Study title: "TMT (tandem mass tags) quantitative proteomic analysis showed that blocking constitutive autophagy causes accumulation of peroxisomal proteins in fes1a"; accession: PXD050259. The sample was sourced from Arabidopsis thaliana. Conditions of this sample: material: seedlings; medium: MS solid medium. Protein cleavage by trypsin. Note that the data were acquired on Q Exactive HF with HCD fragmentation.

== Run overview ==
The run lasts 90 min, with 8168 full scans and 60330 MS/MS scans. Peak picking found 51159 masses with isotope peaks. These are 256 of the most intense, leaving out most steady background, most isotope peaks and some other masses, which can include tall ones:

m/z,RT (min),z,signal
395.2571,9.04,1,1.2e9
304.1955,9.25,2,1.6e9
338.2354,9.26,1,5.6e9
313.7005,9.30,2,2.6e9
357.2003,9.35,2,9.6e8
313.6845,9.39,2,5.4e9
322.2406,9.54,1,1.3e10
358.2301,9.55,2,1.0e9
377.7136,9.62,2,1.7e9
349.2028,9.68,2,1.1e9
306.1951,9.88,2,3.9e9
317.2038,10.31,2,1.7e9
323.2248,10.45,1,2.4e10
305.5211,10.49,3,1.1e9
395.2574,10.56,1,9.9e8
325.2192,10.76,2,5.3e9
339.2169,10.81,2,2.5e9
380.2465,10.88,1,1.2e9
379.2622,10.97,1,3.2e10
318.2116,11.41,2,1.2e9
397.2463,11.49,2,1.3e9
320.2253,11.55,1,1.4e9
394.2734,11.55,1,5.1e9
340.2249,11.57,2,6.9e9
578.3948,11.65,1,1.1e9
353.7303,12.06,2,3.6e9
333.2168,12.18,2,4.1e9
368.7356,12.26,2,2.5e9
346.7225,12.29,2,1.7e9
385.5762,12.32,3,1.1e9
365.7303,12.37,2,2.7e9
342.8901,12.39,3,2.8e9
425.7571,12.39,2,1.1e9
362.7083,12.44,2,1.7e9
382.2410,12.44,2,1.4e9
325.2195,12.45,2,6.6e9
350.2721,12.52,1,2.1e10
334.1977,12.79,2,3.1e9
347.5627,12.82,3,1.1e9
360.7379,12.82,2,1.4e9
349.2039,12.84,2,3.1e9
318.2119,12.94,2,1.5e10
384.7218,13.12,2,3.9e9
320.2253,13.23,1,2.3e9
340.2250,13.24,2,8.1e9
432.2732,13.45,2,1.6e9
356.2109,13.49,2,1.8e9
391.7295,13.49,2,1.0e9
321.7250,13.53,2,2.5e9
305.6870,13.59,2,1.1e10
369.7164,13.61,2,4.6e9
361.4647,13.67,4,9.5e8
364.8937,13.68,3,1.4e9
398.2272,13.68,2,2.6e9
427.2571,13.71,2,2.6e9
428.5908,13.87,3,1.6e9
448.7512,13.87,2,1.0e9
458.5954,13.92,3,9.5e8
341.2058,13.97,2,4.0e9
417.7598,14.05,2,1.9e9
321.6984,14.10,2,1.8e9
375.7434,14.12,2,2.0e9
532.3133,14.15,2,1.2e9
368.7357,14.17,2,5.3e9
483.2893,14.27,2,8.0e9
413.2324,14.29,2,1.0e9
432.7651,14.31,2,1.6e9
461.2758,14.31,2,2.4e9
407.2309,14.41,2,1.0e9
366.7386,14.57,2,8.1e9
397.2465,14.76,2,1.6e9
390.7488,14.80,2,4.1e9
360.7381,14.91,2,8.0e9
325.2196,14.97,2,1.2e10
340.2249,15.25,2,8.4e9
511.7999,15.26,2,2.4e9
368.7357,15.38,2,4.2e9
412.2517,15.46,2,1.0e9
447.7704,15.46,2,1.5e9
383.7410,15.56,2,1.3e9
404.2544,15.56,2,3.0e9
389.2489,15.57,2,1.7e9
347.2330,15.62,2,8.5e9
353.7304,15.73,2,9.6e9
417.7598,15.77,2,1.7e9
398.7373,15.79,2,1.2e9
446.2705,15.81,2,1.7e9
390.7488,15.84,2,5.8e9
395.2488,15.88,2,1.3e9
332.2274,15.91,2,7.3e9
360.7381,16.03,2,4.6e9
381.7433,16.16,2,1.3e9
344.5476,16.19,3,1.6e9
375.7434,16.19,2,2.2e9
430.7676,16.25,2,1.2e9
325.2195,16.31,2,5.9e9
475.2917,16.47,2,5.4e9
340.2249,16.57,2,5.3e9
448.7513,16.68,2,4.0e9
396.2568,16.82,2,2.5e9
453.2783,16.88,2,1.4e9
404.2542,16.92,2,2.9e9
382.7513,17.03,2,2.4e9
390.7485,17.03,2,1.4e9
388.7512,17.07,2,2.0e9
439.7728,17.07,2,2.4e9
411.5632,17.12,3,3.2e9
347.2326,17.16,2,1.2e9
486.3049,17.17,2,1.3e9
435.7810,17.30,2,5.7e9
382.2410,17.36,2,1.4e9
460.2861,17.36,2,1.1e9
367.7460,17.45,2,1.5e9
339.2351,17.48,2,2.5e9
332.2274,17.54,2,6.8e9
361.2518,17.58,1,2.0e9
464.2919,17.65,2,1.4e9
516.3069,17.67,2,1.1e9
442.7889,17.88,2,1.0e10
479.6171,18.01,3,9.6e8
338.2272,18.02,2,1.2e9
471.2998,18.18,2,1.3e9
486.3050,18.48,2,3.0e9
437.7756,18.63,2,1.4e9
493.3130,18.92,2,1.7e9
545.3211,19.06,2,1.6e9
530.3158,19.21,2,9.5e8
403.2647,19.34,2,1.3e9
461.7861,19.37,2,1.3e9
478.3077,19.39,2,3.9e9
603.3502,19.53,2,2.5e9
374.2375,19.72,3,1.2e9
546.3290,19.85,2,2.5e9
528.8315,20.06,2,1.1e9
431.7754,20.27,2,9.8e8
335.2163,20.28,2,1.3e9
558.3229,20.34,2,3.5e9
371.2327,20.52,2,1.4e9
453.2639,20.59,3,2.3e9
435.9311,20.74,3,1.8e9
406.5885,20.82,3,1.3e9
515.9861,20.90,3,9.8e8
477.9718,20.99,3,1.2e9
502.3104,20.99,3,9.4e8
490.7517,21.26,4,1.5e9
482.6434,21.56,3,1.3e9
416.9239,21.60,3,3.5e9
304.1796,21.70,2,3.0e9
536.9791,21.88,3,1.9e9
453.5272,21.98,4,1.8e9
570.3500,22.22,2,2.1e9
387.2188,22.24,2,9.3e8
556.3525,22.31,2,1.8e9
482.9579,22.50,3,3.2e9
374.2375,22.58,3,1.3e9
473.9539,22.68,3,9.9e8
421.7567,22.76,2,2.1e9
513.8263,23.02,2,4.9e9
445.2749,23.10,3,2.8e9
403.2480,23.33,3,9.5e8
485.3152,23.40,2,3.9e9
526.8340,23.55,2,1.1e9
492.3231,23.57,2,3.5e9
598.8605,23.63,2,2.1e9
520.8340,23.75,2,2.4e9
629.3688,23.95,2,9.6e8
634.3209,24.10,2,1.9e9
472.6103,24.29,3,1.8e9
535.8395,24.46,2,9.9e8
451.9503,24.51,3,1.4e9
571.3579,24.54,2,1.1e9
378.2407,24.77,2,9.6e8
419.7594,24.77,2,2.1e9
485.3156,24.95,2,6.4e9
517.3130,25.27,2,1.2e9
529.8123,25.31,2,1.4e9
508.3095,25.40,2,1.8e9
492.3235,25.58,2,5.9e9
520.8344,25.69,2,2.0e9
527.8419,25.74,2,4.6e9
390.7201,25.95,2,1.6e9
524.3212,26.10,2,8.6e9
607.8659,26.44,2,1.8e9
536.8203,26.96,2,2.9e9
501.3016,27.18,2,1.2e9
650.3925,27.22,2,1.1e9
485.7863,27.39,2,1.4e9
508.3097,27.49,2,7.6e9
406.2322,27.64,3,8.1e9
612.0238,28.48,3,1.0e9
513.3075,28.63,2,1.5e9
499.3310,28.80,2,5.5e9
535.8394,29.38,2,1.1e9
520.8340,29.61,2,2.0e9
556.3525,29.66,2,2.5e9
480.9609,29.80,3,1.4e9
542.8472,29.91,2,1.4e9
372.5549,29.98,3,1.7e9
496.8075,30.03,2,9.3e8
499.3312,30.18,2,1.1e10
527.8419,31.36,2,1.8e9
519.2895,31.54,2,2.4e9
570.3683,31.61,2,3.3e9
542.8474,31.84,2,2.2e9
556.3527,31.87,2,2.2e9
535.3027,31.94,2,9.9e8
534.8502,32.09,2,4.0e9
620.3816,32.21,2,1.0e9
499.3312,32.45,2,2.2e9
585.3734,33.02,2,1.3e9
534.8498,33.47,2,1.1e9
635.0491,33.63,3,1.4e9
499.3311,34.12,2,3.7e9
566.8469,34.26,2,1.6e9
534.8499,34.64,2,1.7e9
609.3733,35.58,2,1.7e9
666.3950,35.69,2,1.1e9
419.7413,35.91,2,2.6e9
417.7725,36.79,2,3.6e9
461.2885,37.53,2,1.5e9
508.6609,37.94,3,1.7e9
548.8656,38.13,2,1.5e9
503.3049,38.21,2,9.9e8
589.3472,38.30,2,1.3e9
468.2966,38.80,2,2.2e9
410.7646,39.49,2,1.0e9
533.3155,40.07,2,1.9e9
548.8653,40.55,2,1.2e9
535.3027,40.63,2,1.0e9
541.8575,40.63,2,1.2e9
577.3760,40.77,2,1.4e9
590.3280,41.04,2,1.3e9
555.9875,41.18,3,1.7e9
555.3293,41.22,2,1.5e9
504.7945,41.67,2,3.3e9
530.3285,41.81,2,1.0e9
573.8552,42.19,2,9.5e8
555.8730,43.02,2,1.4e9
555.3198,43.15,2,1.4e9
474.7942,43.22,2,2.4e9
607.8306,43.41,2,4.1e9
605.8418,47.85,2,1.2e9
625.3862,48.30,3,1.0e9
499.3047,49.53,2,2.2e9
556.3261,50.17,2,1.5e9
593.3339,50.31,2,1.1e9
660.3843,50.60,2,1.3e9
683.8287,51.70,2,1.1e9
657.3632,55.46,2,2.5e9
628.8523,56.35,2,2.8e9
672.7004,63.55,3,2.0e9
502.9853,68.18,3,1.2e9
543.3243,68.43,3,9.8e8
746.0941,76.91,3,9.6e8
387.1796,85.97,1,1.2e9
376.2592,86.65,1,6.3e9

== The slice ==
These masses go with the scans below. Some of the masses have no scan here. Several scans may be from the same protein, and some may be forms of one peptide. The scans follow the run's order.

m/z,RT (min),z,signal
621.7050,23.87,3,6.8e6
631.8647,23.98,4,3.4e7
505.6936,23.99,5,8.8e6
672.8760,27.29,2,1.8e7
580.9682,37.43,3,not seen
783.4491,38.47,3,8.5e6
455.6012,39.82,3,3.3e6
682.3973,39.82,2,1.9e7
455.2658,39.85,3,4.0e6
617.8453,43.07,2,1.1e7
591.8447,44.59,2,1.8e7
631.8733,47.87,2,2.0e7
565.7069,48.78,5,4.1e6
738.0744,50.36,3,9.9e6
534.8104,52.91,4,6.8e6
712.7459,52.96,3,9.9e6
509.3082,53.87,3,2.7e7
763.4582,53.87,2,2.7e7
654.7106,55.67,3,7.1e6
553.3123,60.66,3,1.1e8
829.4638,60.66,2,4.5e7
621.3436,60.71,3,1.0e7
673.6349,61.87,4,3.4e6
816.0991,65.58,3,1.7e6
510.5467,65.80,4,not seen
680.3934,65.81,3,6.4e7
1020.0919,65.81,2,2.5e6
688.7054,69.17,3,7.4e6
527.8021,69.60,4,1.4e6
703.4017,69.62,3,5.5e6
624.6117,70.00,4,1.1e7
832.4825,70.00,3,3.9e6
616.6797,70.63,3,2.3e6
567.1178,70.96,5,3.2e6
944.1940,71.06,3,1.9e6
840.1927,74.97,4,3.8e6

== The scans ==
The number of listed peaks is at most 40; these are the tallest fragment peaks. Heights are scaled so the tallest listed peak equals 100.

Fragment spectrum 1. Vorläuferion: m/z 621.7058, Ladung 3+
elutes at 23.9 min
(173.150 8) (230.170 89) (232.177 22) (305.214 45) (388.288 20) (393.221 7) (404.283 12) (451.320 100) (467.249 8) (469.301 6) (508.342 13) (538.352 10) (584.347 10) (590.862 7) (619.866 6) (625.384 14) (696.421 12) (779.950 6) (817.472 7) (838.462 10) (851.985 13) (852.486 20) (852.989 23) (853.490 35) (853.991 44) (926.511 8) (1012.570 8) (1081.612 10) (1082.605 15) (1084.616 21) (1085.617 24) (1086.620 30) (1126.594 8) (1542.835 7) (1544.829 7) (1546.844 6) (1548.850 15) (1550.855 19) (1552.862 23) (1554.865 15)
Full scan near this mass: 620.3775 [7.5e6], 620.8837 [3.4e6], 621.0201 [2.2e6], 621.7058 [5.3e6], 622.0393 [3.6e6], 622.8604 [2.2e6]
Assigned peaks: 451.32: y1 +K(+304.21), 538.35: y2 +S, 625.38: y3 +S, 696.42: y4 +A, 926.51: y6 +TE, 1126.59: y8 +AE, 469.30: b3^2 +(+304.21)-K(+304.21)AE, 584.35: b5^2 +TE, 619.87: b6^2 +A, 305.21: whole tag
Proposed peptide: (+304.21)-K(+304.21)AETEASSK(+304.21) (99%)

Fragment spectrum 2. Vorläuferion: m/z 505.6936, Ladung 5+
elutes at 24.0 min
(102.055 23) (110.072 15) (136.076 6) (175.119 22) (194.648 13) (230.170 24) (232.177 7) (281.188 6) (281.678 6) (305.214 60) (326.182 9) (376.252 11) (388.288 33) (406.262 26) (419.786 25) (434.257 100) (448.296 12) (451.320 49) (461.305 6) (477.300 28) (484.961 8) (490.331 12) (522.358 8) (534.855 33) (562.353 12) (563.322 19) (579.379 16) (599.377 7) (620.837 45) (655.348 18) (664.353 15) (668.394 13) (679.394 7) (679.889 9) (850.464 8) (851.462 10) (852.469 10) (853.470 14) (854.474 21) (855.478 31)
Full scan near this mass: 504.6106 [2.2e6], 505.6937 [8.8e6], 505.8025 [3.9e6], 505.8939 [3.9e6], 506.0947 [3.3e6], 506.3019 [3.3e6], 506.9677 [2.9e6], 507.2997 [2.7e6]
Assigned peaks: 451.32: y1 +K(+304.21), 579.38: y2 +Q, 534.86: y4^2 +GK(+304.21), 599.38: y5^2 +E, 406.26: b1 +(+304.21)-T, 419.79: b2^2 +K(+304.21), 448.30: b3^2 +G, 563.32: b5^2 +DD, 620.84: b6^2 +D, 664.35: b7^2 +S, 562.35: y2-NH3, 281.68: y2-NH3^2, 655.35: b7-H2O^2, 102.06: imm. E, 305.21: whole tag
Proposed peptide: (+304.21)-TK(+304.21)GDDDSEGK(+304.21)QK(+304.21) (99%)

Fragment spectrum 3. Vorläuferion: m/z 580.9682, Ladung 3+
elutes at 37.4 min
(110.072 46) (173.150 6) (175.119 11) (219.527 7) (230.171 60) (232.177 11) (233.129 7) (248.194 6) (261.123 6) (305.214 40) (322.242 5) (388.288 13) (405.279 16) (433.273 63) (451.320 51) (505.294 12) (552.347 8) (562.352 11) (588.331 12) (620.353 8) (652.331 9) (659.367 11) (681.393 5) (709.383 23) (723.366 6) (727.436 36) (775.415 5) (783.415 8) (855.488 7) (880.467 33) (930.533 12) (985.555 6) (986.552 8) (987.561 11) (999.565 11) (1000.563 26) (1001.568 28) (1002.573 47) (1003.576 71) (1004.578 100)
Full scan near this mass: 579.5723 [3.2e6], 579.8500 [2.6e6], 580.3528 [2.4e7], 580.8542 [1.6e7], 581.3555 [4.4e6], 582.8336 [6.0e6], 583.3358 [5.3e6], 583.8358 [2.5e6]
Assigned peaks: 175.12: y1 +R, 620.35: y5, 783.42: y6 +Y, 880.47: y7 +P, 505.29: b2 +(+304.21)-EA, 652.33: b3 +M(+15.99), 723.37: b4 +A, 588.33: b3-CH4SO, 659.37: b4-CH4SO, 110.07: imm. H, 305.21: whole tag
Proposed peptide: (+304.21)-EAM(+15.99)AHPYFAQVR picked at isotope +1 (85%)

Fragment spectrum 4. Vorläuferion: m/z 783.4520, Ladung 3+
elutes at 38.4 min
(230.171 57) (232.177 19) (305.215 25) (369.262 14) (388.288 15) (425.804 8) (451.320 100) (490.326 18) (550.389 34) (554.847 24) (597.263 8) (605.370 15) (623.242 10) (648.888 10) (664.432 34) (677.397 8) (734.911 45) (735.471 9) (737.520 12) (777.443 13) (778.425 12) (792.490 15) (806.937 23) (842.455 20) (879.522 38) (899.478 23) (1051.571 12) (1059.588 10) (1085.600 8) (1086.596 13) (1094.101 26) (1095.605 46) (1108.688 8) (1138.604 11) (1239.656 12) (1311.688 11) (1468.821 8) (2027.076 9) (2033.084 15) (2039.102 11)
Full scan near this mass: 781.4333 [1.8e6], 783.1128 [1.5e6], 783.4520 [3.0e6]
Assigned peaks: 451.32: y1 +K(+304.21), 550.39: y2 +V, 664.43: y3 +N, 735.47: y4 +A, 792.49: y5 +G, 879.52: y6 +S, 1051.57: y8 +GD, 1138.60: y9 +S, 1239.66: y10 +T, 737.52: b1 +(+304.21)-K(+304.21), 369.26: b1^2, 425.80: b2^2 +L, 490.33: b3^2 +E, 1108.69: b4 +E, 554.85: b4^2, 605.37: b5^2 +T, 648.89: b6^2 +S, 677.40: b7^2 +G, 1468.82: b8 +D, 734.91: b8^2, 778.43: b9^2 +S, 806.94: b10^2 +G, 842.46: b11^2 +A, 899.48: b12^2 +N, 777.44: prec-NH3^3, 305.22: whole tag
Proposed peptide: (+304.21)-K(+304.21)LEETSGDSGANVK(+304.21) picked at isotope +1 (99%)

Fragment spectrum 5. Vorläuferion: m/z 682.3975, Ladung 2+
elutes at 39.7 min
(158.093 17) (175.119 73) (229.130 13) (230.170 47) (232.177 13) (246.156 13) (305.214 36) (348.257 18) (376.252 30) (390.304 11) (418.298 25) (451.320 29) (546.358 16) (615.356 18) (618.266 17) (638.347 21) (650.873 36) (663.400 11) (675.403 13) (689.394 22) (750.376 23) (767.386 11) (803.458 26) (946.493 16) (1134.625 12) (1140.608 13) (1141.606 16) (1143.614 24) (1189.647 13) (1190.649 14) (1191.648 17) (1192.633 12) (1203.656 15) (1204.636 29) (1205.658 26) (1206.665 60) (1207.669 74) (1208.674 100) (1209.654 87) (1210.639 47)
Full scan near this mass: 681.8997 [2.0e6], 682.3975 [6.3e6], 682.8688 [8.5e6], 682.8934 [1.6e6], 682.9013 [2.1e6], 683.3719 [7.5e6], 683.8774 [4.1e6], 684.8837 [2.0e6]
Assigned peaks: 175.12: y1 +R, 246.16: y2 +A, 689.39: y6, 946.49: y8 +QE, 418.30: b1 +(+304.21)-L, 546.36: b2 +Q, 675.40: b3 +E, 803.46: b4 +Q, 158.09: y1-NH3, 229.13: y2-NH3, 390.30: a1, 305.21: whole tag
Proposed peptide: (+304.21)-LQEQITTAR (99%)

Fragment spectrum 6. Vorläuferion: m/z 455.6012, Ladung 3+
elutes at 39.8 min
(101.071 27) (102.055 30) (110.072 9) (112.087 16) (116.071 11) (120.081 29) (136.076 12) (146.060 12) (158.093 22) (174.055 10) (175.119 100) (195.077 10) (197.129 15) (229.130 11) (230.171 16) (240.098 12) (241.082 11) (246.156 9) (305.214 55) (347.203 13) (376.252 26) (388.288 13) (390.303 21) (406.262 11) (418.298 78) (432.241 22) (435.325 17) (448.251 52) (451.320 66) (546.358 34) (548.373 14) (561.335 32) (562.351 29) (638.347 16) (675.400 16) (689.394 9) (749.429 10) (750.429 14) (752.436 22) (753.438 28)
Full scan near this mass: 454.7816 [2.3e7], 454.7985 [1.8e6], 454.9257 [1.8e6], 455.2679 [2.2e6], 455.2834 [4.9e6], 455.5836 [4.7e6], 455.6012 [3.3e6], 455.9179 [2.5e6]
Assigned peaks: 175.12: y1 +R, 246.16: y2 +A, 347.20: y3 +T, 448.25: y4 +T, 561.34: y5 +I, 689.39: y6 +Q, 418.30: b1 +(+304.21)-L, 546.36: b2 +Q, 675.40: b3 +E, 158.09: y1-NH3, 229.13: y2-NH3, 390.30: a1, 101.07: imm. Q, 102.06: imm. E, 112.09: imm. R-NH3, 305.21: whole tag
Proposed peptide: (+304.21)-LQEQITTAR picked at isotope +1 (99%)

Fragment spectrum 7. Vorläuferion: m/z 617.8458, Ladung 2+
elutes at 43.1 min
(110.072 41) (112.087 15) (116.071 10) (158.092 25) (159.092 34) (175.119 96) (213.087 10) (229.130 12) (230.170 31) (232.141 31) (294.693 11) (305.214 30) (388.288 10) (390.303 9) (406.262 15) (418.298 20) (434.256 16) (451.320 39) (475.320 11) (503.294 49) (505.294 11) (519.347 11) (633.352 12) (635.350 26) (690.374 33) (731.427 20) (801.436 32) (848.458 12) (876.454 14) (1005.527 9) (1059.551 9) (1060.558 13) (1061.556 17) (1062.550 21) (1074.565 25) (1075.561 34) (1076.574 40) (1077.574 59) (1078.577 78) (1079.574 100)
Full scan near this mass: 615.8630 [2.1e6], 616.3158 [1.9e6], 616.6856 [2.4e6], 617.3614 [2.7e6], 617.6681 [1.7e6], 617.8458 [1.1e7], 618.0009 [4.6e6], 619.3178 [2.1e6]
Assigned peaks: 175.12: y1 +R, 801.44: y7, 434.26: b1 +(+304.21)-E, 505.29: b2 +A, 633.35: b3 +Q, 690.37: b4 +G, 876.45: b5 +W, 158.09: y1-NH3, 229.13: y2-NH3, 406.26: a1, 848.46: a5, 112.09: imm. R-NH3, 159.09: imm. W, 305.21: whole tag
Proposed peptide: (+304.21)-EAQGWIAR (99%)

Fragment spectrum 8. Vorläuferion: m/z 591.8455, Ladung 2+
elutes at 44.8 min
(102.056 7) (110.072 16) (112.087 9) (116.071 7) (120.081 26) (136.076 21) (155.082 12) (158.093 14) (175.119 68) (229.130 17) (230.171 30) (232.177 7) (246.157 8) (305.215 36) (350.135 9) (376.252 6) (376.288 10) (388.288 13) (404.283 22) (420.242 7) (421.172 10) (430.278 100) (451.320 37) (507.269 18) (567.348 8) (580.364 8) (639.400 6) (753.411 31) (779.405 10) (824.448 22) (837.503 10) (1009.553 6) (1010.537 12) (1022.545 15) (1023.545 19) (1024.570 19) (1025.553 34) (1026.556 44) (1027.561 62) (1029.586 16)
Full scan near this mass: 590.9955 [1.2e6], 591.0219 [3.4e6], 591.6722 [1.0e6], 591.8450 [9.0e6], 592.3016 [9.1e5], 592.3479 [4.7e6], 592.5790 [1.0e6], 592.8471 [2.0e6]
Assigned peaks: 175.12: y1 +R, 246.16: y2 +A, 430.28: y4 +AI, 779.41: y7 +YAD, 404.28: b1 +(+304.21)-V, 567.35: b2 +Y, 753.41: b4 +AD, 824.45: b5 +A, 158.09: y1-NH3, 229.13: y2-NH3, 376.29: a1, 350.14: int. YAD, 421.17: int. YADA, 112.09: imm. R-NH3, 136.08: imm. Y, 305.22: whole tag
Proposed peptide: (+304.21)-VYADAIAR (99%)

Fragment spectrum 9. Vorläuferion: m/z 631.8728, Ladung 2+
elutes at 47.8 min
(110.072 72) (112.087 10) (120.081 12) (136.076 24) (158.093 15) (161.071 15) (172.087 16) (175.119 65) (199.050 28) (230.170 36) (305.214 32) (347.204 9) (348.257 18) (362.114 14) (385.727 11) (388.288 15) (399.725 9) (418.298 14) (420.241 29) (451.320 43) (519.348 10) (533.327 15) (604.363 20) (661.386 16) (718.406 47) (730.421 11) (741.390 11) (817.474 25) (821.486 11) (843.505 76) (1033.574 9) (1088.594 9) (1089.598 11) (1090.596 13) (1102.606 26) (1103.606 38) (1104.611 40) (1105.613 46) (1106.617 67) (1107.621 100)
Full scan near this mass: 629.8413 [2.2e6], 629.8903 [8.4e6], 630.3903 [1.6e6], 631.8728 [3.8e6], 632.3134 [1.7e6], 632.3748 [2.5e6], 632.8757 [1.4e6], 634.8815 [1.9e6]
Assigned peaks: 175.12: y1 +R, 347.20: y3 +AT, 730.42: y7, 843.51: y8 +I, 420.24: b1 +(+304.21)-D, 533.33: b2 +I, 604.36: b3 +A, 718.41: b4 +N, 817.47: b5 +V, 158.09: y1-NH3, 112.09: imm. R-NH3, 305.21: whole tag
Proposed peptide: (+304.21)-DIANVVATR (99%)

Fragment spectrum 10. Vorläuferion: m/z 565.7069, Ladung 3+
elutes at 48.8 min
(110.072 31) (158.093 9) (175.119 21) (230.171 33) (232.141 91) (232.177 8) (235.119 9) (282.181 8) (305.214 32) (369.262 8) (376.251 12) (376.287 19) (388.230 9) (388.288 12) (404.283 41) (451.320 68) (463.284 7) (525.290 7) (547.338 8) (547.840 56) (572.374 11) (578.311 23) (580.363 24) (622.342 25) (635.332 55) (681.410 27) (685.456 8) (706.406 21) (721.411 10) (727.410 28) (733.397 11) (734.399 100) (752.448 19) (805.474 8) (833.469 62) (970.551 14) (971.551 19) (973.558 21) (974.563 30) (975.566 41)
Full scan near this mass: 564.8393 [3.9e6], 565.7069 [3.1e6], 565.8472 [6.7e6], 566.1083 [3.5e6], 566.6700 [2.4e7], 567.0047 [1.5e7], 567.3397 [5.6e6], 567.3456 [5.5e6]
Assigned peaks: none
Proposed peptide: none found

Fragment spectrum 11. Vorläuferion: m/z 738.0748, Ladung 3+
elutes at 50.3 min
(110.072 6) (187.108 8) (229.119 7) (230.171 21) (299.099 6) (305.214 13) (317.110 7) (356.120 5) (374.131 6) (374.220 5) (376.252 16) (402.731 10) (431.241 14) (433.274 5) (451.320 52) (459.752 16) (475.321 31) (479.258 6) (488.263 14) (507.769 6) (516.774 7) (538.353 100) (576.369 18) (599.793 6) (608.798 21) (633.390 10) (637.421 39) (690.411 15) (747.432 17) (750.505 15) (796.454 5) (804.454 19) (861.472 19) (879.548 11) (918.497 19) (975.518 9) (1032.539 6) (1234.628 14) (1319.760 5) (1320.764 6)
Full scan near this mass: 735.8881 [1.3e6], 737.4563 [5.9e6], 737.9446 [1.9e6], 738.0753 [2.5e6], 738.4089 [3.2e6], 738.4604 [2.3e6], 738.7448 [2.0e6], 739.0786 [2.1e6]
Assigned peaks: 451.32: y1 +K(+304.21), 538.35: y2 +S, 637.42: y3 +V, 750.51: y4 +L, 879.55: y5 +E, 376.25: b1 +(+304.21)-A, 475.32: b2 +V, 576.37: b3 +T, 633.39: b4 +G, 690.41: b5 +G, 747.43: b6 +G, 804.45: b7 +G, 861.47: b8 +G, 918.50: b9 +G, 975.52: b10 +G, 1032.54: b11 +G, 187.11: int. VS, 229.12: int. VE, 317.11: int. GGSD, 305.21: whole tag
Proposed peptide: (+304.21)-AVTGGGGGGGGSDVELVSK(+304.21) (99%)

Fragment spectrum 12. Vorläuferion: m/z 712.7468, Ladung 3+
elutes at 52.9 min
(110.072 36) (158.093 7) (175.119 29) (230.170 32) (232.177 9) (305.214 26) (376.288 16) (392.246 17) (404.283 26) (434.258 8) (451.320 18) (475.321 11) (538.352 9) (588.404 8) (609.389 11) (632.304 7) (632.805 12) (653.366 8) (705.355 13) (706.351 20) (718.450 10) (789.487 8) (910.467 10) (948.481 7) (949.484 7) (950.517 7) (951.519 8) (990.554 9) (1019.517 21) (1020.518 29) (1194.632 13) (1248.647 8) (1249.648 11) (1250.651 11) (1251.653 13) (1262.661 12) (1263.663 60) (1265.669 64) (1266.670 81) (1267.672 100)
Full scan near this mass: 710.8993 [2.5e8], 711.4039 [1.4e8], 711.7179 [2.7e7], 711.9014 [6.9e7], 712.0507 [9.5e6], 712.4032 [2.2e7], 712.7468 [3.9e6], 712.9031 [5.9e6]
Assigned peaks: 451.32: y1 +K(+304.21), 434.26: b1 +(+304.21)-E, 305.21: whole tag
Proposed peptide: (+304.21)-EAAEAAK(+304.21)EFEK(+304.21) picked at isotope +1 (30%); (+304.21)-SVLNHGFFPRTTSVIR picked at isotope +1 (10%)
Another sequence also explains some of the peaks.

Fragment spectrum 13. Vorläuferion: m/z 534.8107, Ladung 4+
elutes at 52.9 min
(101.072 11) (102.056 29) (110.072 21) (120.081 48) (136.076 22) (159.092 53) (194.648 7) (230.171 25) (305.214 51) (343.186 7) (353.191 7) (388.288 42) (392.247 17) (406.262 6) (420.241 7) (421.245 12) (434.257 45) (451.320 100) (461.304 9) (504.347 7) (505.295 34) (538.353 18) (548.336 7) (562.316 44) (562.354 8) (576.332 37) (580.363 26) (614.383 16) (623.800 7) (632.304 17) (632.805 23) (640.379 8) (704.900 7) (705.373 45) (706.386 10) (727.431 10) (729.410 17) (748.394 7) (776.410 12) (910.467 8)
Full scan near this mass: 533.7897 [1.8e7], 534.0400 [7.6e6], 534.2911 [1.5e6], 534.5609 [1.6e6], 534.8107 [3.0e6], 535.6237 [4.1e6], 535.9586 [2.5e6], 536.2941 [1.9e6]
Assigned peaks: 451.32: y1 +K(+304.21), 580.36: y2 +E, 727.43: y3 +F, 434.26: b1 +(+304.21)-E, 505.30: b2 +A, 576.33: b3 +A, 705.37: b4 +E, 776.41: b5 +A, 640.38: b7^2 +AK(+304.21), 704.90: b8^2 +E, 562.35: y2-H2O, 406.26: a1, 548.34: a3, 504.35: int. AK(+304.21), 102.06: imm. E, 120.08: imm. F, 305.21: whole tag
Proposed peptide: (+304.21)-EAAEAAK(+304.21)EFEK(+304.21) picked at isotope +1 (99%)

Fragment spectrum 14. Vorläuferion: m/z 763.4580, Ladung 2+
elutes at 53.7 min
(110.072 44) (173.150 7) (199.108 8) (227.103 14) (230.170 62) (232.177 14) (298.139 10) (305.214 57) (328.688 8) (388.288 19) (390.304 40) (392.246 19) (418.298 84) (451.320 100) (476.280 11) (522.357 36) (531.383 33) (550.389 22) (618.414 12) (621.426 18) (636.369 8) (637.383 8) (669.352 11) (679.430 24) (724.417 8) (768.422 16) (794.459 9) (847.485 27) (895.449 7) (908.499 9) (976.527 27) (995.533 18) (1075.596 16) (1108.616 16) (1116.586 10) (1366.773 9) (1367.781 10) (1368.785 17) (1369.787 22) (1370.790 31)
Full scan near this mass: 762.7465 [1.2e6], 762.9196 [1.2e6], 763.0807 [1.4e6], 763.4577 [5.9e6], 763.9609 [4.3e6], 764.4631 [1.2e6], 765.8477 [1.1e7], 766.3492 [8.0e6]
Assigned peaks: 451.32: y1 +K(+304.21), 550.39: y2 +V, 679.43: y3 +E, 794.46: y4 +D, 908.50: y5 +N, 995.53: y6 +S, 1108.62: y7 +L, 418.30: b1 +(+304.21)-I, 531.38: b2 +L, 618.41: b3 +S, 847.49: b5 +ND, 976.53: b6 +E, 1075.60: b7 +V, 390.30: a1, 305.21: whole tag
Proposed peptide: (+304.21)-ILSNDEVK(+304.21) (99%)

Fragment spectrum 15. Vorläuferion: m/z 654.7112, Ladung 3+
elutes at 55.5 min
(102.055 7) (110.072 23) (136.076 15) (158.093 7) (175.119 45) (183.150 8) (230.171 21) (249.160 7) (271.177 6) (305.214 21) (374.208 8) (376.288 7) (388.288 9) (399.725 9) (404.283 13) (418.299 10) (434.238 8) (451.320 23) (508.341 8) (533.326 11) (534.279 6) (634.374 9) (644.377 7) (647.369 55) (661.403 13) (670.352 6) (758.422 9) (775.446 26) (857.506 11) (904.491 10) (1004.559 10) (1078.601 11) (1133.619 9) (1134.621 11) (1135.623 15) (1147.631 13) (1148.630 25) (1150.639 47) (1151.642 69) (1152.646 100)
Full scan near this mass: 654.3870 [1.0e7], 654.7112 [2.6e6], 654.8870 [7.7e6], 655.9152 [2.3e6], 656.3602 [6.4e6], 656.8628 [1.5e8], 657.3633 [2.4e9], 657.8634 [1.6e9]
Assigned peaks: 451.32: y1 +K(+304.21), 418.30: b1 +(+304.21)-I, 634.37: b3 +SE, 1004.56: b6 +LQE, 857.51: b5-H2O, 102.06: imm. E, 110.07: imm. H, 305.21: whole tag
Proposed peptide: (+304.21)-ISELQEHIQEK(+304.21) (90%)
Probable second peptide in the scan: (+304.21)-VENPIYLR, charge 2, m/z 654.38; its peaks: 175.12: y1, 533.33: b2, 647.37: b3, 661.40: y5, 775.45: y6, 904.49: y7

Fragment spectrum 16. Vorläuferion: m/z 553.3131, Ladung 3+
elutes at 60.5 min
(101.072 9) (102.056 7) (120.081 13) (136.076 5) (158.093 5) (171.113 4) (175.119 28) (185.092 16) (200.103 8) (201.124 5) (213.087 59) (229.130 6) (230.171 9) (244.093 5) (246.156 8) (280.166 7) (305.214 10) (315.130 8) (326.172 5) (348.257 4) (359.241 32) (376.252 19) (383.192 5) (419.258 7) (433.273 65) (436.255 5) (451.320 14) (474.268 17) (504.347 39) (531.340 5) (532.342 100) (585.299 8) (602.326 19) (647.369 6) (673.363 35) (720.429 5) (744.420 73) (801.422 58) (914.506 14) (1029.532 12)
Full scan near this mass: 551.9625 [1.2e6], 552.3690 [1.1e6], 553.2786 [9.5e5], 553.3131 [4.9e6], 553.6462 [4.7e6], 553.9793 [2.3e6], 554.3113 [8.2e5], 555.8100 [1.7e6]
Assigned peaks: 175.12: y1 +R, 246.16: y2 +A, 359.24: y3 +L, 474.27: y4 +D, 602.33: y5 +Q, 673.36: y6 +A, 801.42: y8 +GA, 914.51: y9 +L, 1029.53: y10 +D, 376.25: b1 +(+304.21)-A, 433.27: b2 +G, 532.34: b3 +V, 744.42: b5 +PD, 158.09: y1-NH3, 229.13: y2-NH3, 585.30: y5-NH3, 348.26: a1, 504.35: a3, 171.11: int. LG, 185.09: int. PD-CO, 200.10: int. AQ, 213.09: int. PD, 244.09: int. QD, 315.13: int. AQD, 326.17: int. PDL, 383.19: int. PDLG, 101.07: imm. Q, 305.21: whole tag
Proposed peptide: (+304.21)-AGVPDLGAAQDLAR (99%)

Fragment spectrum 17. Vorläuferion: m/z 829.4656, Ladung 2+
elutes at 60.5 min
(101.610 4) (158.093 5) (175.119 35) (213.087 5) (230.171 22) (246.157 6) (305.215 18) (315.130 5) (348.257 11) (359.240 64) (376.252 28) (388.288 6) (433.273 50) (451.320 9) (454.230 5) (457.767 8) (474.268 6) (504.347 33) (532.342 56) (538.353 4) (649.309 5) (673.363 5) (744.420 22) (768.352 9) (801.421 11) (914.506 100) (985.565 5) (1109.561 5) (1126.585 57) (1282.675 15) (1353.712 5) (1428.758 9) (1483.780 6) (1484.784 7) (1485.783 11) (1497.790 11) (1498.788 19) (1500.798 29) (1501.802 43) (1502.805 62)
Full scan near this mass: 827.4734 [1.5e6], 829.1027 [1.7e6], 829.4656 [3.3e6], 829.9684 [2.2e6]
Same neutral mass as scan 16, at another charge and at about the same time. Recurring here: that scan's b5, y1, y2, y3, y4, y6, y8 and y9.
Assigned peaks: 175.12: y1 +R, 246.16: y2 +A, 359.24: y3 +L, 474.27: y4 +D, 673.36: y6 +AQ, 801.42: y8 +GA, 914.51: y9 +L, 1126.59: y11 +PD, 1282.68: y13 +GV, 376.25: b1 +(+304.21)-A, 433.27: b2 +G, 532.34: b3 +V, 744.42: b5 +PD, 985.57: b8 +LGA, 158.09: y1-NH3, 1109.56: y11-NH3, 348.26: a1, 504.35: a3, 213.09: int. PD, 315.13: int. AQD, 454.23: int. PDLGA, 305.22: whole tag
Proposed peptide: (+304.21)-AGVPDLGAAQDLAR (99%)

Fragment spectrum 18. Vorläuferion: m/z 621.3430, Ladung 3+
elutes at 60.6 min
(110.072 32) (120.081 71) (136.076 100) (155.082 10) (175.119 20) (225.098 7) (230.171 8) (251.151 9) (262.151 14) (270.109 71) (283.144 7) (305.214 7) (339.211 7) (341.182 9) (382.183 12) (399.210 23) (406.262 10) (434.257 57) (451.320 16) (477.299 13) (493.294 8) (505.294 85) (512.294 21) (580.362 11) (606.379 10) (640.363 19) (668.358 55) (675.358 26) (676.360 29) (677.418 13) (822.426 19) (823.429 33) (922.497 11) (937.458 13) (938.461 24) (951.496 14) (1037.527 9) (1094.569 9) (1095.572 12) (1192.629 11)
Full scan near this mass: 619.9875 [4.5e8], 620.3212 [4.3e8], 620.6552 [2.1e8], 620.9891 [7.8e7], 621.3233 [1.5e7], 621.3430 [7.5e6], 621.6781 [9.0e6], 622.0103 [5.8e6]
Assigned peaks: 451.32: y1 +K(+304.21), 580.36: y2 +E, 677.42: y3 +P, 339.21: y3^2, 406.26: b1 +(+304.21)-T, 493.29: b2 +S, 606.38: b3 +L, 951.50: b6 +TED, 676.36: y9-H2O^2, 120.08: imm. F, 305.21: whole tag
Proposed peptide: (+304.21)-TSLTEDFSPEK(+304.21) (99%)

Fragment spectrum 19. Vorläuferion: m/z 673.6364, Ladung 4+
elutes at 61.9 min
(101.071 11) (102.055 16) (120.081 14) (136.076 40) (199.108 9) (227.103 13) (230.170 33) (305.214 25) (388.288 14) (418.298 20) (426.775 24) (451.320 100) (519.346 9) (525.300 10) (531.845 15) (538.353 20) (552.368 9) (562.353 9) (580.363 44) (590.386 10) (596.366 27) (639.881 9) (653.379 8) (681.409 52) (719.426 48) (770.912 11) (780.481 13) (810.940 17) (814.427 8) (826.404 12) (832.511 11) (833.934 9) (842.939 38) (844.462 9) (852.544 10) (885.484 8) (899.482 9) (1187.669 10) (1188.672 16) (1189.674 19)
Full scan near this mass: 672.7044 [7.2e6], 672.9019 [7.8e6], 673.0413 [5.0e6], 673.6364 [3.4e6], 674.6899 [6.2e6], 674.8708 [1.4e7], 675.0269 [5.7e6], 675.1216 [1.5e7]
Assigned peaks: 451.32: y1 +K(+304.21), 580.36: y2 +E, 681.41: y3 +T, 780.48: y4 +V, 852.54: b2 +(+304.21)-K(+304.21)D, 426.78: b2^2, 531.85: b4^2 +PL, 596.37: b5^2 +E, 639.88: b6^2 +S, 770.91: b8^2 +M(+15.99)D, 814.43: b9^2 +S, 842.94: b10^2 +G, 899.48: b11^2 +I, 562.35: y2-H2O, 833.93: b10-H2O^2, 102.06: imm. E, 305.21: whole tag
Proposed peptide: (+304.21)-K(+304.21)DPLESM(+15.99)DSGILVTEK(+304.21) picked at isotope +1 (99%)

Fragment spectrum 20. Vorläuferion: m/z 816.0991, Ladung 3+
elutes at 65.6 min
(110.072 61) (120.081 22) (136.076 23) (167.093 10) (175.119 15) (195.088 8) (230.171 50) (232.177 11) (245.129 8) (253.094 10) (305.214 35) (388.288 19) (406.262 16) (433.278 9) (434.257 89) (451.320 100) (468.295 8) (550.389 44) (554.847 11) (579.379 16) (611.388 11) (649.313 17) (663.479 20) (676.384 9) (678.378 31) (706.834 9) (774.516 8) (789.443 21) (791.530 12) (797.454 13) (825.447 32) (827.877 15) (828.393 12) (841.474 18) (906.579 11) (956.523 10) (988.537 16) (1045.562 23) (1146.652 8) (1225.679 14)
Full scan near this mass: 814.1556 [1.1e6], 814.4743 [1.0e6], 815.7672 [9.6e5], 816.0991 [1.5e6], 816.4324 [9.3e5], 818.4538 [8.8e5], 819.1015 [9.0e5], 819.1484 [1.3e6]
Assigned peaks: 451.32: y1 +K(+304.21), 550.39: y2 +V, 663.48: y3 +L, 791.53: y4 +Q, 434.26: b1 +(+304.21)-E, 678.38: b3 +PF, 825.45: b4 +F, 649.31: b8^2, 827.88: b11^2 +NQD, 406.26: a1, 797.45: a4, 167.09: int. GH-CO, 195.09: int. GH, 245.13: int. PF, 253.09: int. HD, 110.07: imm. H, 120.08: imm. F, 136.08: imm. Y, 305.21: whole tag
Proposed peptide: (+304.21)-EPFFYGHDNQDQLVK(+304.21) picked at isotope +1 (98%)

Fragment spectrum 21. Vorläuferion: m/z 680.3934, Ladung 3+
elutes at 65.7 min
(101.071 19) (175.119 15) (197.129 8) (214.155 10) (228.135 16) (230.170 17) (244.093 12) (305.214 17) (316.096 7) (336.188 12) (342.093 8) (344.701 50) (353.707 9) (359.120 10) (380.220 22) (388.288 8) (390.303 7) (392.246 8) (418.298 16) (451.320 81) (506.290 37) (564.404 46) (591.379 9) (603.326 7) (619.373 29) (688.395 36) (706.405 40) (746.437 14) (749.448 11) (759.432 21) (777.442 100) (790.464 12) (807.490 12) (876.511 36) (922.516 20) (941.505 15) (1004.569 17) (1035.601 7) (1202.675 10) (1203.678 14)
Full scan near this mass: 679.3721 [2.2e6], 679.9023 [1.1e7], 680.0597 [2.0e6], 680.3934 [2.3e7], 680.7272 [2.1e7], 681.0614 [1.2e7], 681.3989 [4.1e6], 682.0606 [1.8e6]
Assigned peaks: 451.32: y1 +K(+304.21), 564.40: y2 +L, 807.49: y4 +QD, 922.52: y5 +D, 1035.60: y6 +I, 392.25: b1 +(+304.21)-S, 506.29: b2 +N, 619.37: b3 +L, 706.41: b4 +S, 777.44: b5 +A, 876.51: b6 +V, 1004.57: b7 +Q, 790.46: y4-NH3, 688.40: b4-H2O, 759.43: b5-H2O, 591.38: a3, 749.45: a5, 228.14: int. NL, 244.09: int. DQ, 359.12: int. DQD, 101.07: imm. Q, 305.21: whole tag
Proposed peptide: (+304.21)-SNLSAVQIDQDLK(+304.21) (99%)

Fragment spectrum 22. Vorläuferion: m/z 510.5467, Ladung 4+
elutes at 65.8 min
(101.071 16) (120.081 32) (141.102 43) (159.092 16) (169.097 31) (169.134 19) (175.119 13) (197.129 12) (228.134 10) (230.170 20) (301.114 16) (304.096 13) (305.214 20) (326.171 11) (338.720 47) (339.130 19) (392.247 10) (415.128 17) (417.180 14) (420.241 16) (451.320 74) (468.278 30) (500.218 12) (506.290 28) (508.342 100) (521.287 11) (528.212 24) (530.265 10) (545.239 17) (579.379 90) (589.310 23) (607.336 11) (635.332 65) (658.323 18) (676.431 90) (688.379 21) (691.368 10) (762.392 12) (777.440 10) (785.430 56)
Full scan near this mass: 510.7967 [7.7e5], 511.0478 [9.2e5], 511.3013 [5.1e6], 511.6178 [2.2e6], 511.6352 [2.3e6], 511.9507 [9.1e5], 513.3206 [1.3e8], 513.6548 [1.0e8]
The same neutral mass as scan 21, at another charge and at about the same time. Recurring here: that scan's b1, b2, b5 and y1.
Assigned peaks: 451.32: y1 +K(+304.21), 392.25: b1 +(+304.21)-S, 506.29: b2 +N, 777.44: b5 +LSA, 101.07: imm. Q, 305.21: whole tag
Proposed peptide: (+304.21)-SNLSAVQIDQDLK(+304.21) (90%)

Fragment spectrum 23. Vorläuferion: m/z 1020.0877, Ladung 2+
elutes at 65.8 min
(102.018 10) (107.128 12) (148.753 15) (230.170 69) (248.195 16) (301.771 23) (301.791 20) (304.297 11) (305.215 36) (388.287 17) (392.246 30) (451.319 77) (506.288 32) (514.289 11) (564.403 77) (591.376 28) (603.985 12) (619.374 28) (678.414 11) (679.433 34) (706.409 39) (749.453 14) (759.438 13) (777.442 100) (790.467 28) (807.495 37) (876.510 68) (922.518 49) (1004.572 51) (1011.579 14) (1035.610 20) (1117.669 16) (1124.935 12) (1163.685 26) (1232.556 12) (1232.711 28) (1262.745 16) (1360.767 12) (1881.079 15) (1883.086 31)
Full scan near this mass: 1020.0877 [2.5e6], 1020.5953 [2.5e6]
Same neutral mass as scan 21, in a different charge state and at about the same time. Recurring here: that scan's b5, b6, b7, y1, y2, y4, y5 and y6.
Assigned peaks: 451.32: y1 +K(+304.21), 564.40: y2 +L, 679.43: y3 +D, 807.50: y4 +Q, 922.52: y5 +D, 1035.61: y6 +I, 1262.75: y8 +VQ, 392.25: b1 +(+304.21)-S, 506.29: b2 +N, 619.37: b3 +L, 706.41: b4 +S, 777.44: b5 +A, 876.51: b6 +V, 1004.57: b7 +Q, 1117.67: b8 +I, 790.47: y4-NH3, 759.44: b5-H2O, 591.38: a3, 678.41: a4, 749.45: a5, 1011.58: prec-NH3^2, 305.22: whole tag
Proposed peptide: (+304.21)-SNLSAVQIDQDLK(+304.21) (99%)

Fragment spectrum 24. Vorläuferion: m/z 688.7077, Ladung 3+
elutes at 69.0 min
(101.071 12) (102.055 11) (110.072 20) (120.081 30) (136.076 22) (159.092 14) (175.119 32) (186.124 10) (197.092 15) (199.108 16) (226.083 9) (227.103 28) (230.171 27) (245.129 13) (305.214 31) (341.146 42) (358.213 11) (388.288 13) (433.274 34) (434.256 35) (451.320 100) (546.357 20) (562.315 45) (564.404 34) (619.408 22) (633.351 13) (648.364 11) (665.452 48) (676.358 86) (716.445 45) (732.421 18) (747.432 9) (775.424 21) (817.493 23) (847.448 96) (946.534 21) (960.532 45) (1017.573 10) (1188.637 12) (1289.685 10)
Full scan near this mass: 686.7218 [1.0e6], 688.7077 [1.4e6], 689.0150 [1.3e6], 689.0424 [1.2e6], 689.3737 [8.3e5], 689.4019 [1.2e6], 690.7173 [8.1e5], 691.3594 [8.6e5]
Assigned peaks: 175.12: y1 +R, 716.45: y6, 817.49: y7 +T, 946.53: y8 +E, 1017.57: y9 +A, 1188.64: y11 +GN, 1289.69: y12 +T, 434.26: b1 +(+304.21)-E, 562.32: b2 +Q, 676.36: b3 +N, 775.42: b4 +V, 648.36: a3, 747.43: a4, 358.21: int. PFL, 101.07: imm. Q, 102.06: imm. E, 120.08: imm. F, 305.21: whole tag
Proposed peptide: (+304.21)-EQNVTGNAETPFLLAR (99%)

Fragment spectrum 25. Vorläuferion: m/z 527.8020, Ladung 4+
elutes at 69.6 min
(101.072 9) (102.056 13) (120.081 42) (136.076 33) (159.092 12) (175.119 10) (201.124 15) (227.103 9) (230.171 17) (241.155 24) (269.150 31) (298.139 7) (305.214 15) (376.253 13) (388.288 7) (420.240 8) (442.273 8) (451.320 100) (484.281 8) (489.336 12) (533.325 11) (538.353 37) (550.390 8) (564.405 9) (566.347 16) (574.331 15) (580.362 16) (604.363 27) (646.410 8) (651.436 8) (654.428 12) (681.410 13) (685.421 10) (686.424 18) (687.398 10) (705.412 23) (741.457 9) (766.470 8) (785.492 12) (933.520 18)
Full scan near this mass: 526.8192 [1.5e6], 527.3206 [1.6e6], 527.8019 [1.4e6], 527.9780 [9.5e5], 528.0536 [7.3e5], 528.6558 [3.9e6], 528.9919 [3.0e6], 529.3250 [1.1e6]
Assigned peaks: 451.32: y1 +K(+304.21), 566.35: y2 +D, 442.27: b1 +(+304.21)-H, 654.43: b3 +LV, 741.46: b4 +S, 484.28: b6^2 +PE, 298.14: int. PEA, 102.06: imm. E, 136.08: imm. Y, 305.21: whole tag
Proposed peptide: (+304.21)-HLVSPEAIDYLDK(+304.21) (99%)

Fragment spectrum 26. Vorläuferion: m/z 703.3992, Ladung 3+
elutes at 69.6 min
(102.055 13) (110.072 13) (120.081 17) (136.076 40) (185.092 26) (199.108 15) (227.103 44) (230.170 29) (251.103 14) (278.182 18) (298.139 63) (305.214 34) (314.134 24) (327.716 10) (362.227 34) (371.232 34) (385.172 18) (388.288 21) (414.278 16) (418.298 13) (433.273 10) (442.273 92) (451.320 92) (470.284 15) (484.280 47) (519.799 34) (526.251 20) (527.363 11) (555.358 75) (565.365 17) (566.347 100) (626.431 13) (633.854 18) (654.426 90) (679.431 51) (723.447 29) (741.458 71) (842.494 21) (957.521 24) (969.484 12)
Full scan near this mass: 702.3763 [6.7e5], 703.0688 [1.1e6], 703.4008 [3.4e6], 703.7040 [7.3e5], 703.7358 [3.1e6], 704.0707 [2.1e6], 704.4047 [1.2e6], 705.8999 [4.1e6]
The same neutral mass as scan 25, in a different charge state and at about the same time. Shared peaks include scan 25's b1, b3, b4, b6^2, y1 and y2.
Assigned peaks: 451.32: y1 +K(+304.21), 566.35: y2 +D, 679.43: y3 +L, 842.49: y4 +Y, 957.52: y5 +D, 442.27: b1 +(+304.21)-H, 555.36: b2 +L, 278.18: b2^2, 654.43: b3 +V, 327.72: b3^2, 741.46: b4 +S, 371.23: b4^2, 484.28: b6^2 +PE, 519.80: b7^2 +A, 633.85: b9^2 +ID, 723.45: b4-H2O, 362.23: b4-H2O^2, 414.28: a1, 527.36: a2, 626.43: a3, 185.09: int. SP, 199.11: int. PE-CO, 227.10: int. PE, 298.14: int. PEA, 314.13: int. SPE, 385.17: int. SPEA, 526.25: int. PEAID, 102.06: imm. E, 110.07: imm. H, 136.08: imm. Y, 305.21: whole tag
Proposed peptide: (+304.21)-HLVSPEAIDYLDK(+304.21) (99%)

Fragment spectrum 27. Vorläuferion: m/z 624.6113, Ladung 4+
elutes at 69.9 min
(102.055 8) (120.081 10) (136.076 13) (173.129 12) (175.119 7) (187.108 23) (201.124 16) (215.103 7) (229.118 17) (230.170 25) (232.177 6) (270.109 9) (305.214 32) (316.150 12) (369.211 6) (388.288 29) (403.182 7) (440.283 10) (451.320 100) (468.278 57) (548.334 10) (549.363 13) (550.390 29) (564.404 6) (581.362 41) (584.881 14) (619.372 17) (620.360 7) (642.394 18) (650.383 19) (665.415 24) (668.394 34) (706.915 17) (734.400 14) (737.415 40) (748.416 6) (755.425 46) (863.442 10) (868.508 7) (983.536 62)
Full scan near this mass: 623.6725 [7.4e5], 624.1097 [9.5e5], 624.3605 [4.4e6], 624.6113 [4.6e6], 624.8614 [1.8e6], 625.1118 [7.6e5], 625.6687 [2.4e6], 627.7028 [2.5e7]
Assigned peaks: 451.32: y1 +K(+304.21), 550.39: y2 +V, 665.42: y3 +D, 549.36: y4^2 +K(+304.21), 584.88: y5^2 +A, 642.39: y6^2 +D, 706.92: y7^2 +E, 468.28: b1 +(+304.21)-Y, 581.36: b2 +L, 668.39: b3 +S, 755.43: b4 +S, 868.51: b5 +L, 983.54: b6 +D, 650.38: b3-H2O, 737.42: b4-H2O, 440.28: a1, 173.13: int. LS-CO, 187.11: int. DV-CO, 201.12: int. LS, 215.10: int. DV, 229.12: int. LD, 316.15: int. SLD, 403.18: int. SSLD, 548.33: int. K(+304.21)D, 619.37: int. DAK(+304.21), 734.40: int. DAK(+304.21)D, 748.42: int. EDAK(+304.21), 102.06: imm. E, 136.08: imm. Y, 305.21: whole tag
Proposed peptide: (+304.21)-YLSSLDVEDAK(+304.21)DVK(+304.21) picked at isotope +1 (99%)

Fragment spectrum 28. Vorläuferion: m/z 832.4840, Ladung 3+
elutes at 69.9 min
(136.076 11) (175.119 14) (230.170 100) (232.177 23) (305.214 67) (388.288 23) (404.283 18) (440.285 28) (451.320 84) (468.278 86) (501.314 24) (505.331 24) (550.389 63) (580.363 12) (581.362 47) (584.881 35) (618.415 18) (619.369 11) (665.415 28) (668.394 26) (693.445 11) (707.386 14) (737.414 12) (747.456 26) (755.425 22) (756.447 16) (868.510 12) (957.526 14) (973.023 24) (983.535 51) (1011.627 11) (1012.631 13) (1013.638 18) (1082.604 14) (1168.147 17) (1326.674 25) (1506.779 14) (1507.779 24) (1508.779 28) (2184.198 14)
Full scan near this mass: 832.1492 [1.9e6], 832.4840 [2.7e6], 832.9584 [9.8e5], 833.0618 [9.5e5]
Assigned peaks: 451.32: y1 +K(+304.21), 550.39: y2 +V, 665.42: y3 +D, 584.88: y5^2 +AK(+304.21), 756.45: y8^2 +VED, 468.28: b1 +(+304.21)-Y, 581.36: b2 +L, 668.39: b3 +S, 755.43: b4 +S, 868.51: b5 +L, 983.54: b6 +D, 1082.60: b7 +V, 1326.67: b9 +ED, 973.02: b12^2 +AK(+304.21)D, 737.41: b4-H2O, 440.29: a1, 619.37: int. DAK(+304.21), 136.08: imm. Y, 305.21: whole tag
Proposed peptide: (+304.21)-YLSSLDVEDAK(+304.21)DVK(+304.21) picked at isotope +1 (99%)

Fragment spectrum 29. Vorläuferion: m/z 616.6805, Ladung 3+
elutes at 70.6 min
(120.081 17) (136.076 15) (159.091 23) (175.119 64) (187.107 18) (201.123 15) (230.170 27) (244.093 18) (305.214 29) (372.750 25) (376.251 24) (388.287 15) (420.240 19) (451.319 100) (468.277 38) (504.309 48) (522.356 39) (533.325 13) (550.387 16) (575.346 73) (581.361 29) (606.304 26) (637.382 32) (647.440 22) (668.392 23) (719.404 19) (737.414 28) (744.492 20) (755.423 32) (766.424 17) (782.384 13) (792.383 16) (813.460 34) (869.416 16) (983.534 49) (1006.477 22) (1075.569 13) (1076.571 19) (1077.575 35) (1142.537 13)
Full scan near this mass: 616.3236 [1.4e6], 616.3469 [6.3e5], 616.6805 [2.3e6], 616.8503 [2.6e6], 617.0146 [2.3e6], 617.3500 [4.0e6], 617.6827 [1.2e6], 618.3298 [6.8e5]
Assigned peaks: 451.32: y1 +K(+304.21), 522.36: y2 +A, 637.38: y3 +D, 766.42: y4 +E, 468.28: b1 +(+304.21)-Y, 581.36: b2 +L, 668.39: b3 +S, 755.42: b4 +S, 983.53: b6 +LD, 1076.57: y7-NH3, 737.41: b4-H2O, 136.08: imm. Y, 305.21: whole tag
Proposed peptide: (+304.21)-YLSSLDVEDAK(+304.21) (99%)
Probable second peptide in the scan: (+304.21)-DGEWVDVPPVK(+304.21), charge 3, m/z 617.01; its peaks: 550.39: y2, 606.30: b3, 647.44: y3, 744.49: y4, 792.38: b4, 1006.48: b6

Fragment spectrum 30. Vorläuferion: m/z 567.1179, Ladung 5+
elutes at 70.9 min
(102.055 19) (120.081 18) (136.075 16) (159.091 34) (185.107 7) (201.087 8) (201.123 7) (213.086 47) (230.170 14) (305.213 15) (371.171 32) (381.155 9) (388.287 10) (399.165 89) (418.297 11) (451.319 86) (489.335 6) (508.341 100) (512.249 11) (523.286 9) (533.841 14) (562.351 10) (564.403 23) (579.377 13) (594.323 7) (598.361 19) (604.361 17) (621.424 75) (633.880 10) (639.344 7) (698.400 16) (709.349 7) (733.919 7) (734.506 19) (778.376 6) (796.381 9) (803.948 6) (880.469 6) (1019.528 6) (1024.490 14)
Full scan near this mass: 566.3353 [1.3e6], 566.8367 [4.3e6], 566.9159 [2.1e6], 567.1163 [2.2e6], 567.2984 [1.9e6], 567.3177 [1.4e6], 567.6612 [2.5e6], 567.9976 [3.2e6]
Assigned peaks: 451.32: y1 +K(+304.21), 579.38: y2 +Q, 418.30: b1 +(+304.21)-L, 533.84: b4^2 +SEK(+304.21), 598.36: b5^2 +E, 633.88: b6^2 +A, 698.40: b7^2 +E, 733.92: b8^2 +A, 562.35: y2-NH3, 803.95: b10-H2O^2, 102.06: imm. E, 305.21: whole tag
Proposed peptide: (+304.21)-LSEK(+304.21)EAEAASLAEDAQQK(+304.21) picked at isotope +1 (85%)

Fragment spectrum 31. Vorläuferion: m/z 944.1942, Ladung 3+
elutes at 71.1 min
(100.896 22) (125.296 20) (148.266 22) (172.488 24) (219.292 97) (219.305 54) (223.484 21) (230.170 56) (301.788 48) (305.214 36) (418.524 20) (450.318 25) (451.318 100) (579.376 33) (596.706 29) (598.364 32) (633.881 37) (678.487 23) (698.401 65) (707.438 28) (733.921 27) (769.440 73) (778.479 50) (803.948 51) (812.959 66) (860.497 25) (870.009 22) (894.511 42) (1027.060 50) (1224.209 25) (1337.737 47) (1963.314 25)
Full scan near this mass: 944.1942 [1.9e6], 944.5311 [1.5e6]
Assigned peaks: 451.32: y1 +K(+304.21), 579.38: y2 +Q, 707.44: y3 +Q, 778.48: y4 +A, 598.36: b5^2, 633.88: b6^2 +A, 698.40: b7^2 +E, 733.92: b8^2 +A, 769.44: b9^2 +A, 812.96: b10^2 +S, 1027.06: b14^2, 803.95: b10-H2O^2, 860.50: b11-H2O^2, 305.21: whole tag
Proposed peptide: (+304.21)-LSEK(+304.21)EAEAASLAEDAQQK(+304.21) (99%)

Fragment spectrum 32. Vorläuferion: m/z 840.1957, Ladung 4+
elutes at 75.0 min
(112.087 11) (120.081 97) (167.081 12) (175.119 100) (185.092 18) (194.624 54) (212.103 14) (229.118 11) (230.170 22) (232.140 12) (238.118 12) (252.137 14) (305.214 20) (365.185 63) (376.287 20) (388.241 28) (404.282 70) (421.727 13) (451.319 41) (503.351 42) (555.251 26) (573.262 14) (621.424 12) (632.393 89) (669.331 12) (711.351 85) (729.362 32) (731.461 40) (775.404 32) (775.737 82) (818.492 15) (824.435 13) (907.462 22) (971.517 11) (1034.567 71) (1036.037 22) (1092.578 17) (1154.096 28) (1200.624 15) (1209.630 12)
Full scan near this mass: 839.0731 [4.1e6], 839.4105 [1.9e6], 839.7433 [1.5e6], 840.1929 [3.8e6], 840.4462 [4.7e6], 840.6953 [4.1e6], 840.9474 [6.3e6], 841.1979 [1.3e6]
Assigned peaks: 175.12: y1 +R, 388.24: y3 +GR, 194.62: y3^2, 252.14: y4^2 +D, 729.36: y6 +PE, 365.19: y6^2, 421.73: y7^2 +I, 775.40: y21^3, 404.28: b1 +(+304.21)-V, 503.35: b2 +V, 632.39: b3 +E, 731.46: b4 +V, 818.49: b5 +S, 1034.57: b7 +TD, 711.35: y6-H2O, 824.44: y7-H2O, 1154.10: y21-NH3^2, 376.29: a1, 167.08: int. PS-H2O, 185.09: int. PS, 229.12: int. VE, 555.25: int. PEDGR, 112.09: imm. R-NH3, 120.08: imm. F, 305.21: whole tag, 775.74: y21^3 isotope
Proposed peptide: (+304.21)-VVEVSTDPSAPSRPVDELFSVIPEDGRR (90%)

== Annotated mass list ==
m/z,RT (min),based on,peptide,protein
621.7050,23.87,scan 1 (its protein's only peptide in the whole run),(+304.21)-K(+304.21)AETEASSK(+304.21),hypothetical protein (A0A7G2EGT9) (rests on one peptide)
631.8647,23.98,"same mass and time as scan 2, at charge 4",(+304.21)-TK(+304.21)GDDDSEGK(+304.21)QK(+304.21),PTAC16
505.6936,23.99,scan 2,(+304.21)-TK(+304.21)GDDDSEGK(+304.21)QK(+304.21),PTAC16
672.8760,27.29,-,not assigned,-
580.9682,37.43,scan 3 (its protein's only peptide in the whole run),(+304.21)-EAM(+15.99)AHPYFAQVR picked at isotope +1,CKA2 (rests on one peptide)
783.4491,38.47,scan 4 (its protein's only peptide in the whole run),(+304.21)-K(+304.21)LEETSGDSGANVK(+304.21) picked at isotope +1,VHA-G1 (rests on one peptide)
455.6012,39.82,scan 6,(+304.21)-LQEQITTAR picked at isotope +1,CHLI2
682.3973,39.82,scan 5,(+304.21)-LQEQITTAR,CHLI2
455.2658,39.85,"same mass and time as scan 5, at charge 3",(+304.21)-LQEQITTAR,CHLI2
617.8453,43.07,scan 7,(+304.21)-EAQGWIAR,DUF7725 domain-containing protein (A0A178UAS7)
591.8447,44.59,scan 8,(+304.21)-VYADAIAR,PTAC16
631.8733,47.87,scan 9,(+304.21)-DIANVVATR,PUMY
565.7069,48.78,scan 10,not assigned,-
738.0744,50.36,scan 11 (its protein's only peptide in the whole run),(+304.21)-AVTGGGGGGGGSDVELVSK(+304.21),PURA1 (rests on one peptide)
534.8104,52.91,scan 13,(+304.21)-EAAEAAK(+304.21)EFEK(+304.21) picked at isotope +1,PTAC16
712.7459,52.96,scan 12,(+304.21)-EAAEAAK(+304.21)EFEK(+304.21) picked at isotope +1 (only a guess),"PTAC16, if the peptide is right"
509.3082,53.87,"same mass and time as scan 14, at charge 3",(+304.21)-ILSNDEVK(+304.21),PTAC16
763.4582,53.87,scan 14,(+304.21)-ILSNDEVK(+304.21),PTAC16
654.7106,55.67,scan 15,(+304.21)-ISELQEHIQEK(+304.21),DUF7725 domain-containing protein (A0A178UAS7)
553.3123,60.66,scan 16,(+304.21)-AGVPDLGAAQDLAR,PTAC16
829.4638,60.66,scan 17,(+304.21)-AGVPDLGAAQDLAR,PTAC16
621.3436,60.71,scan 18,(+304.21)-TSLTEDFSPEK(+304.21),PTAC16
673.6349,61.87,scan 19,(+304.21)-K(+304.21)DPLESM(+15.99)DSGILVTEK(+304.21) picked at isotope +1,CHLI2
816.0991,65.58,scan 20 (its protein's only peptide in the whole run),(+304.21)-EPFFYGHDNQDQLVK(+304.21) picked at isotope +1,CKA2 (or a close relative) (rests on one peptide)
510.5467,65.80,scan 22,(+304.21)-SNLSAVQIDQDLK(+304.21),CHLI2
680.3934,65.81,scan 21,(+304.21)-SNLSAVQIDQDLK(+304.21),CHLI2
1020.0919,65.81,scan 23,(+304.21)-SNLSAVQIDQDLK(+304.21),CHLI2
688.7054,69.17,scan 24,(+304.21)-EQNVTGNAETPFLLAR,PUMY
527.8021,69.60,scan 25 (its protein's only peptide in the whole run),(+304.21)-HLVSPEAIDYLDK(+304.21),CKA2 (rests on one peptide)
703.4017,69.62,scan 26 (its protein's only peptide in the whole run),(+304.21)-HLVSPEAIDYLDK(+304.21),CKA2 (rests on one peptide)
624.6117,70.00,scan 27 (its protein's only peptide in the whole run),(+304.21)-YLSSLDVEDAK(+304.21)DVK(+304.21) picked at isotope +1,NRP2 (rests on one peptide)
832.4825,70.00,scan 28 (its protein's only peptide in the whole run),(+304.21)-YLSSLDVEDAK(+304.21)DVK(+304.21) picked at isotope +1,NRP2 (rests on one peptide)
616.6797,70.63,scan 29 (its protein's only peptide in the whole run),(+304.21)-YLSSLDVEDAK(+304.21),NRP2 (rests on one peptide)
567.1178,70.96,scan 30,(+304.21)-LSEK(+304.21)EAEAASLAEDAQQK(+304.21) picked at isotope +1,PTAC16
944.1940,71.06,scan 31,(+304.21)-LSEK(+304.21)EAEAASLAEDAQQK(+304.21),PTAC16
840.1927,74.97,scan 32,(+304.21)-VVEVSTDPSAPSRPVDELFSVIPEDGRR,PTAC16

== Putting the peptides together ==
- Scans 2, 8, 13, 14, 16, 17, 18, 30, 31 and 32: 8 peptides of Protein PLASTID TRANSCRIPTIONALLY ACTIVE 16, chloroplastic (PTAC16, Q9STF2). These scans cover residues 41-52, 120-133, 140-147, 261-271, 319-346, 348-355, 371-381 and 386-403 of its 510 residues. Scan 12 may belong here too.
- Scans 3, 20, 25 and 26: 3 peptides of Casein kinase II subunit alpha-2 (CKA2, Q08466). These scans cover residues 295-309, 356-368 and 382-393 of its 403 residues. 1 of the peptides could also come from a close relative.
- Scans 5, 6, 19, 21, 22 and 23: 3 peptides of Magnesium-chelatase subunit ChlI-2, chloroplastic (CHLI2, Q5XF33). These scans cover residues 320-341 and 397-412 of its 418 residues.
- Scans 7 and 15: 2 peptides of DUF7725 domain-containing protein (At5g53620, A0A178UAS7). These scans cover residues 195-205 and 232-239 of its 682 residues.
- Scans 9 and 24: 2 peptides of Pseudouridine-5'-phosphate glycosidase (PUMY, Q84K35). These scans cover residues 117-125 and 280-295 of its 330 residues.
- Scans 27, 28 and 29: 2 peptides of NAP1-related protein 2 (NRP2, Q8LC68). These scans cover residues 101-114 of its 255 residues.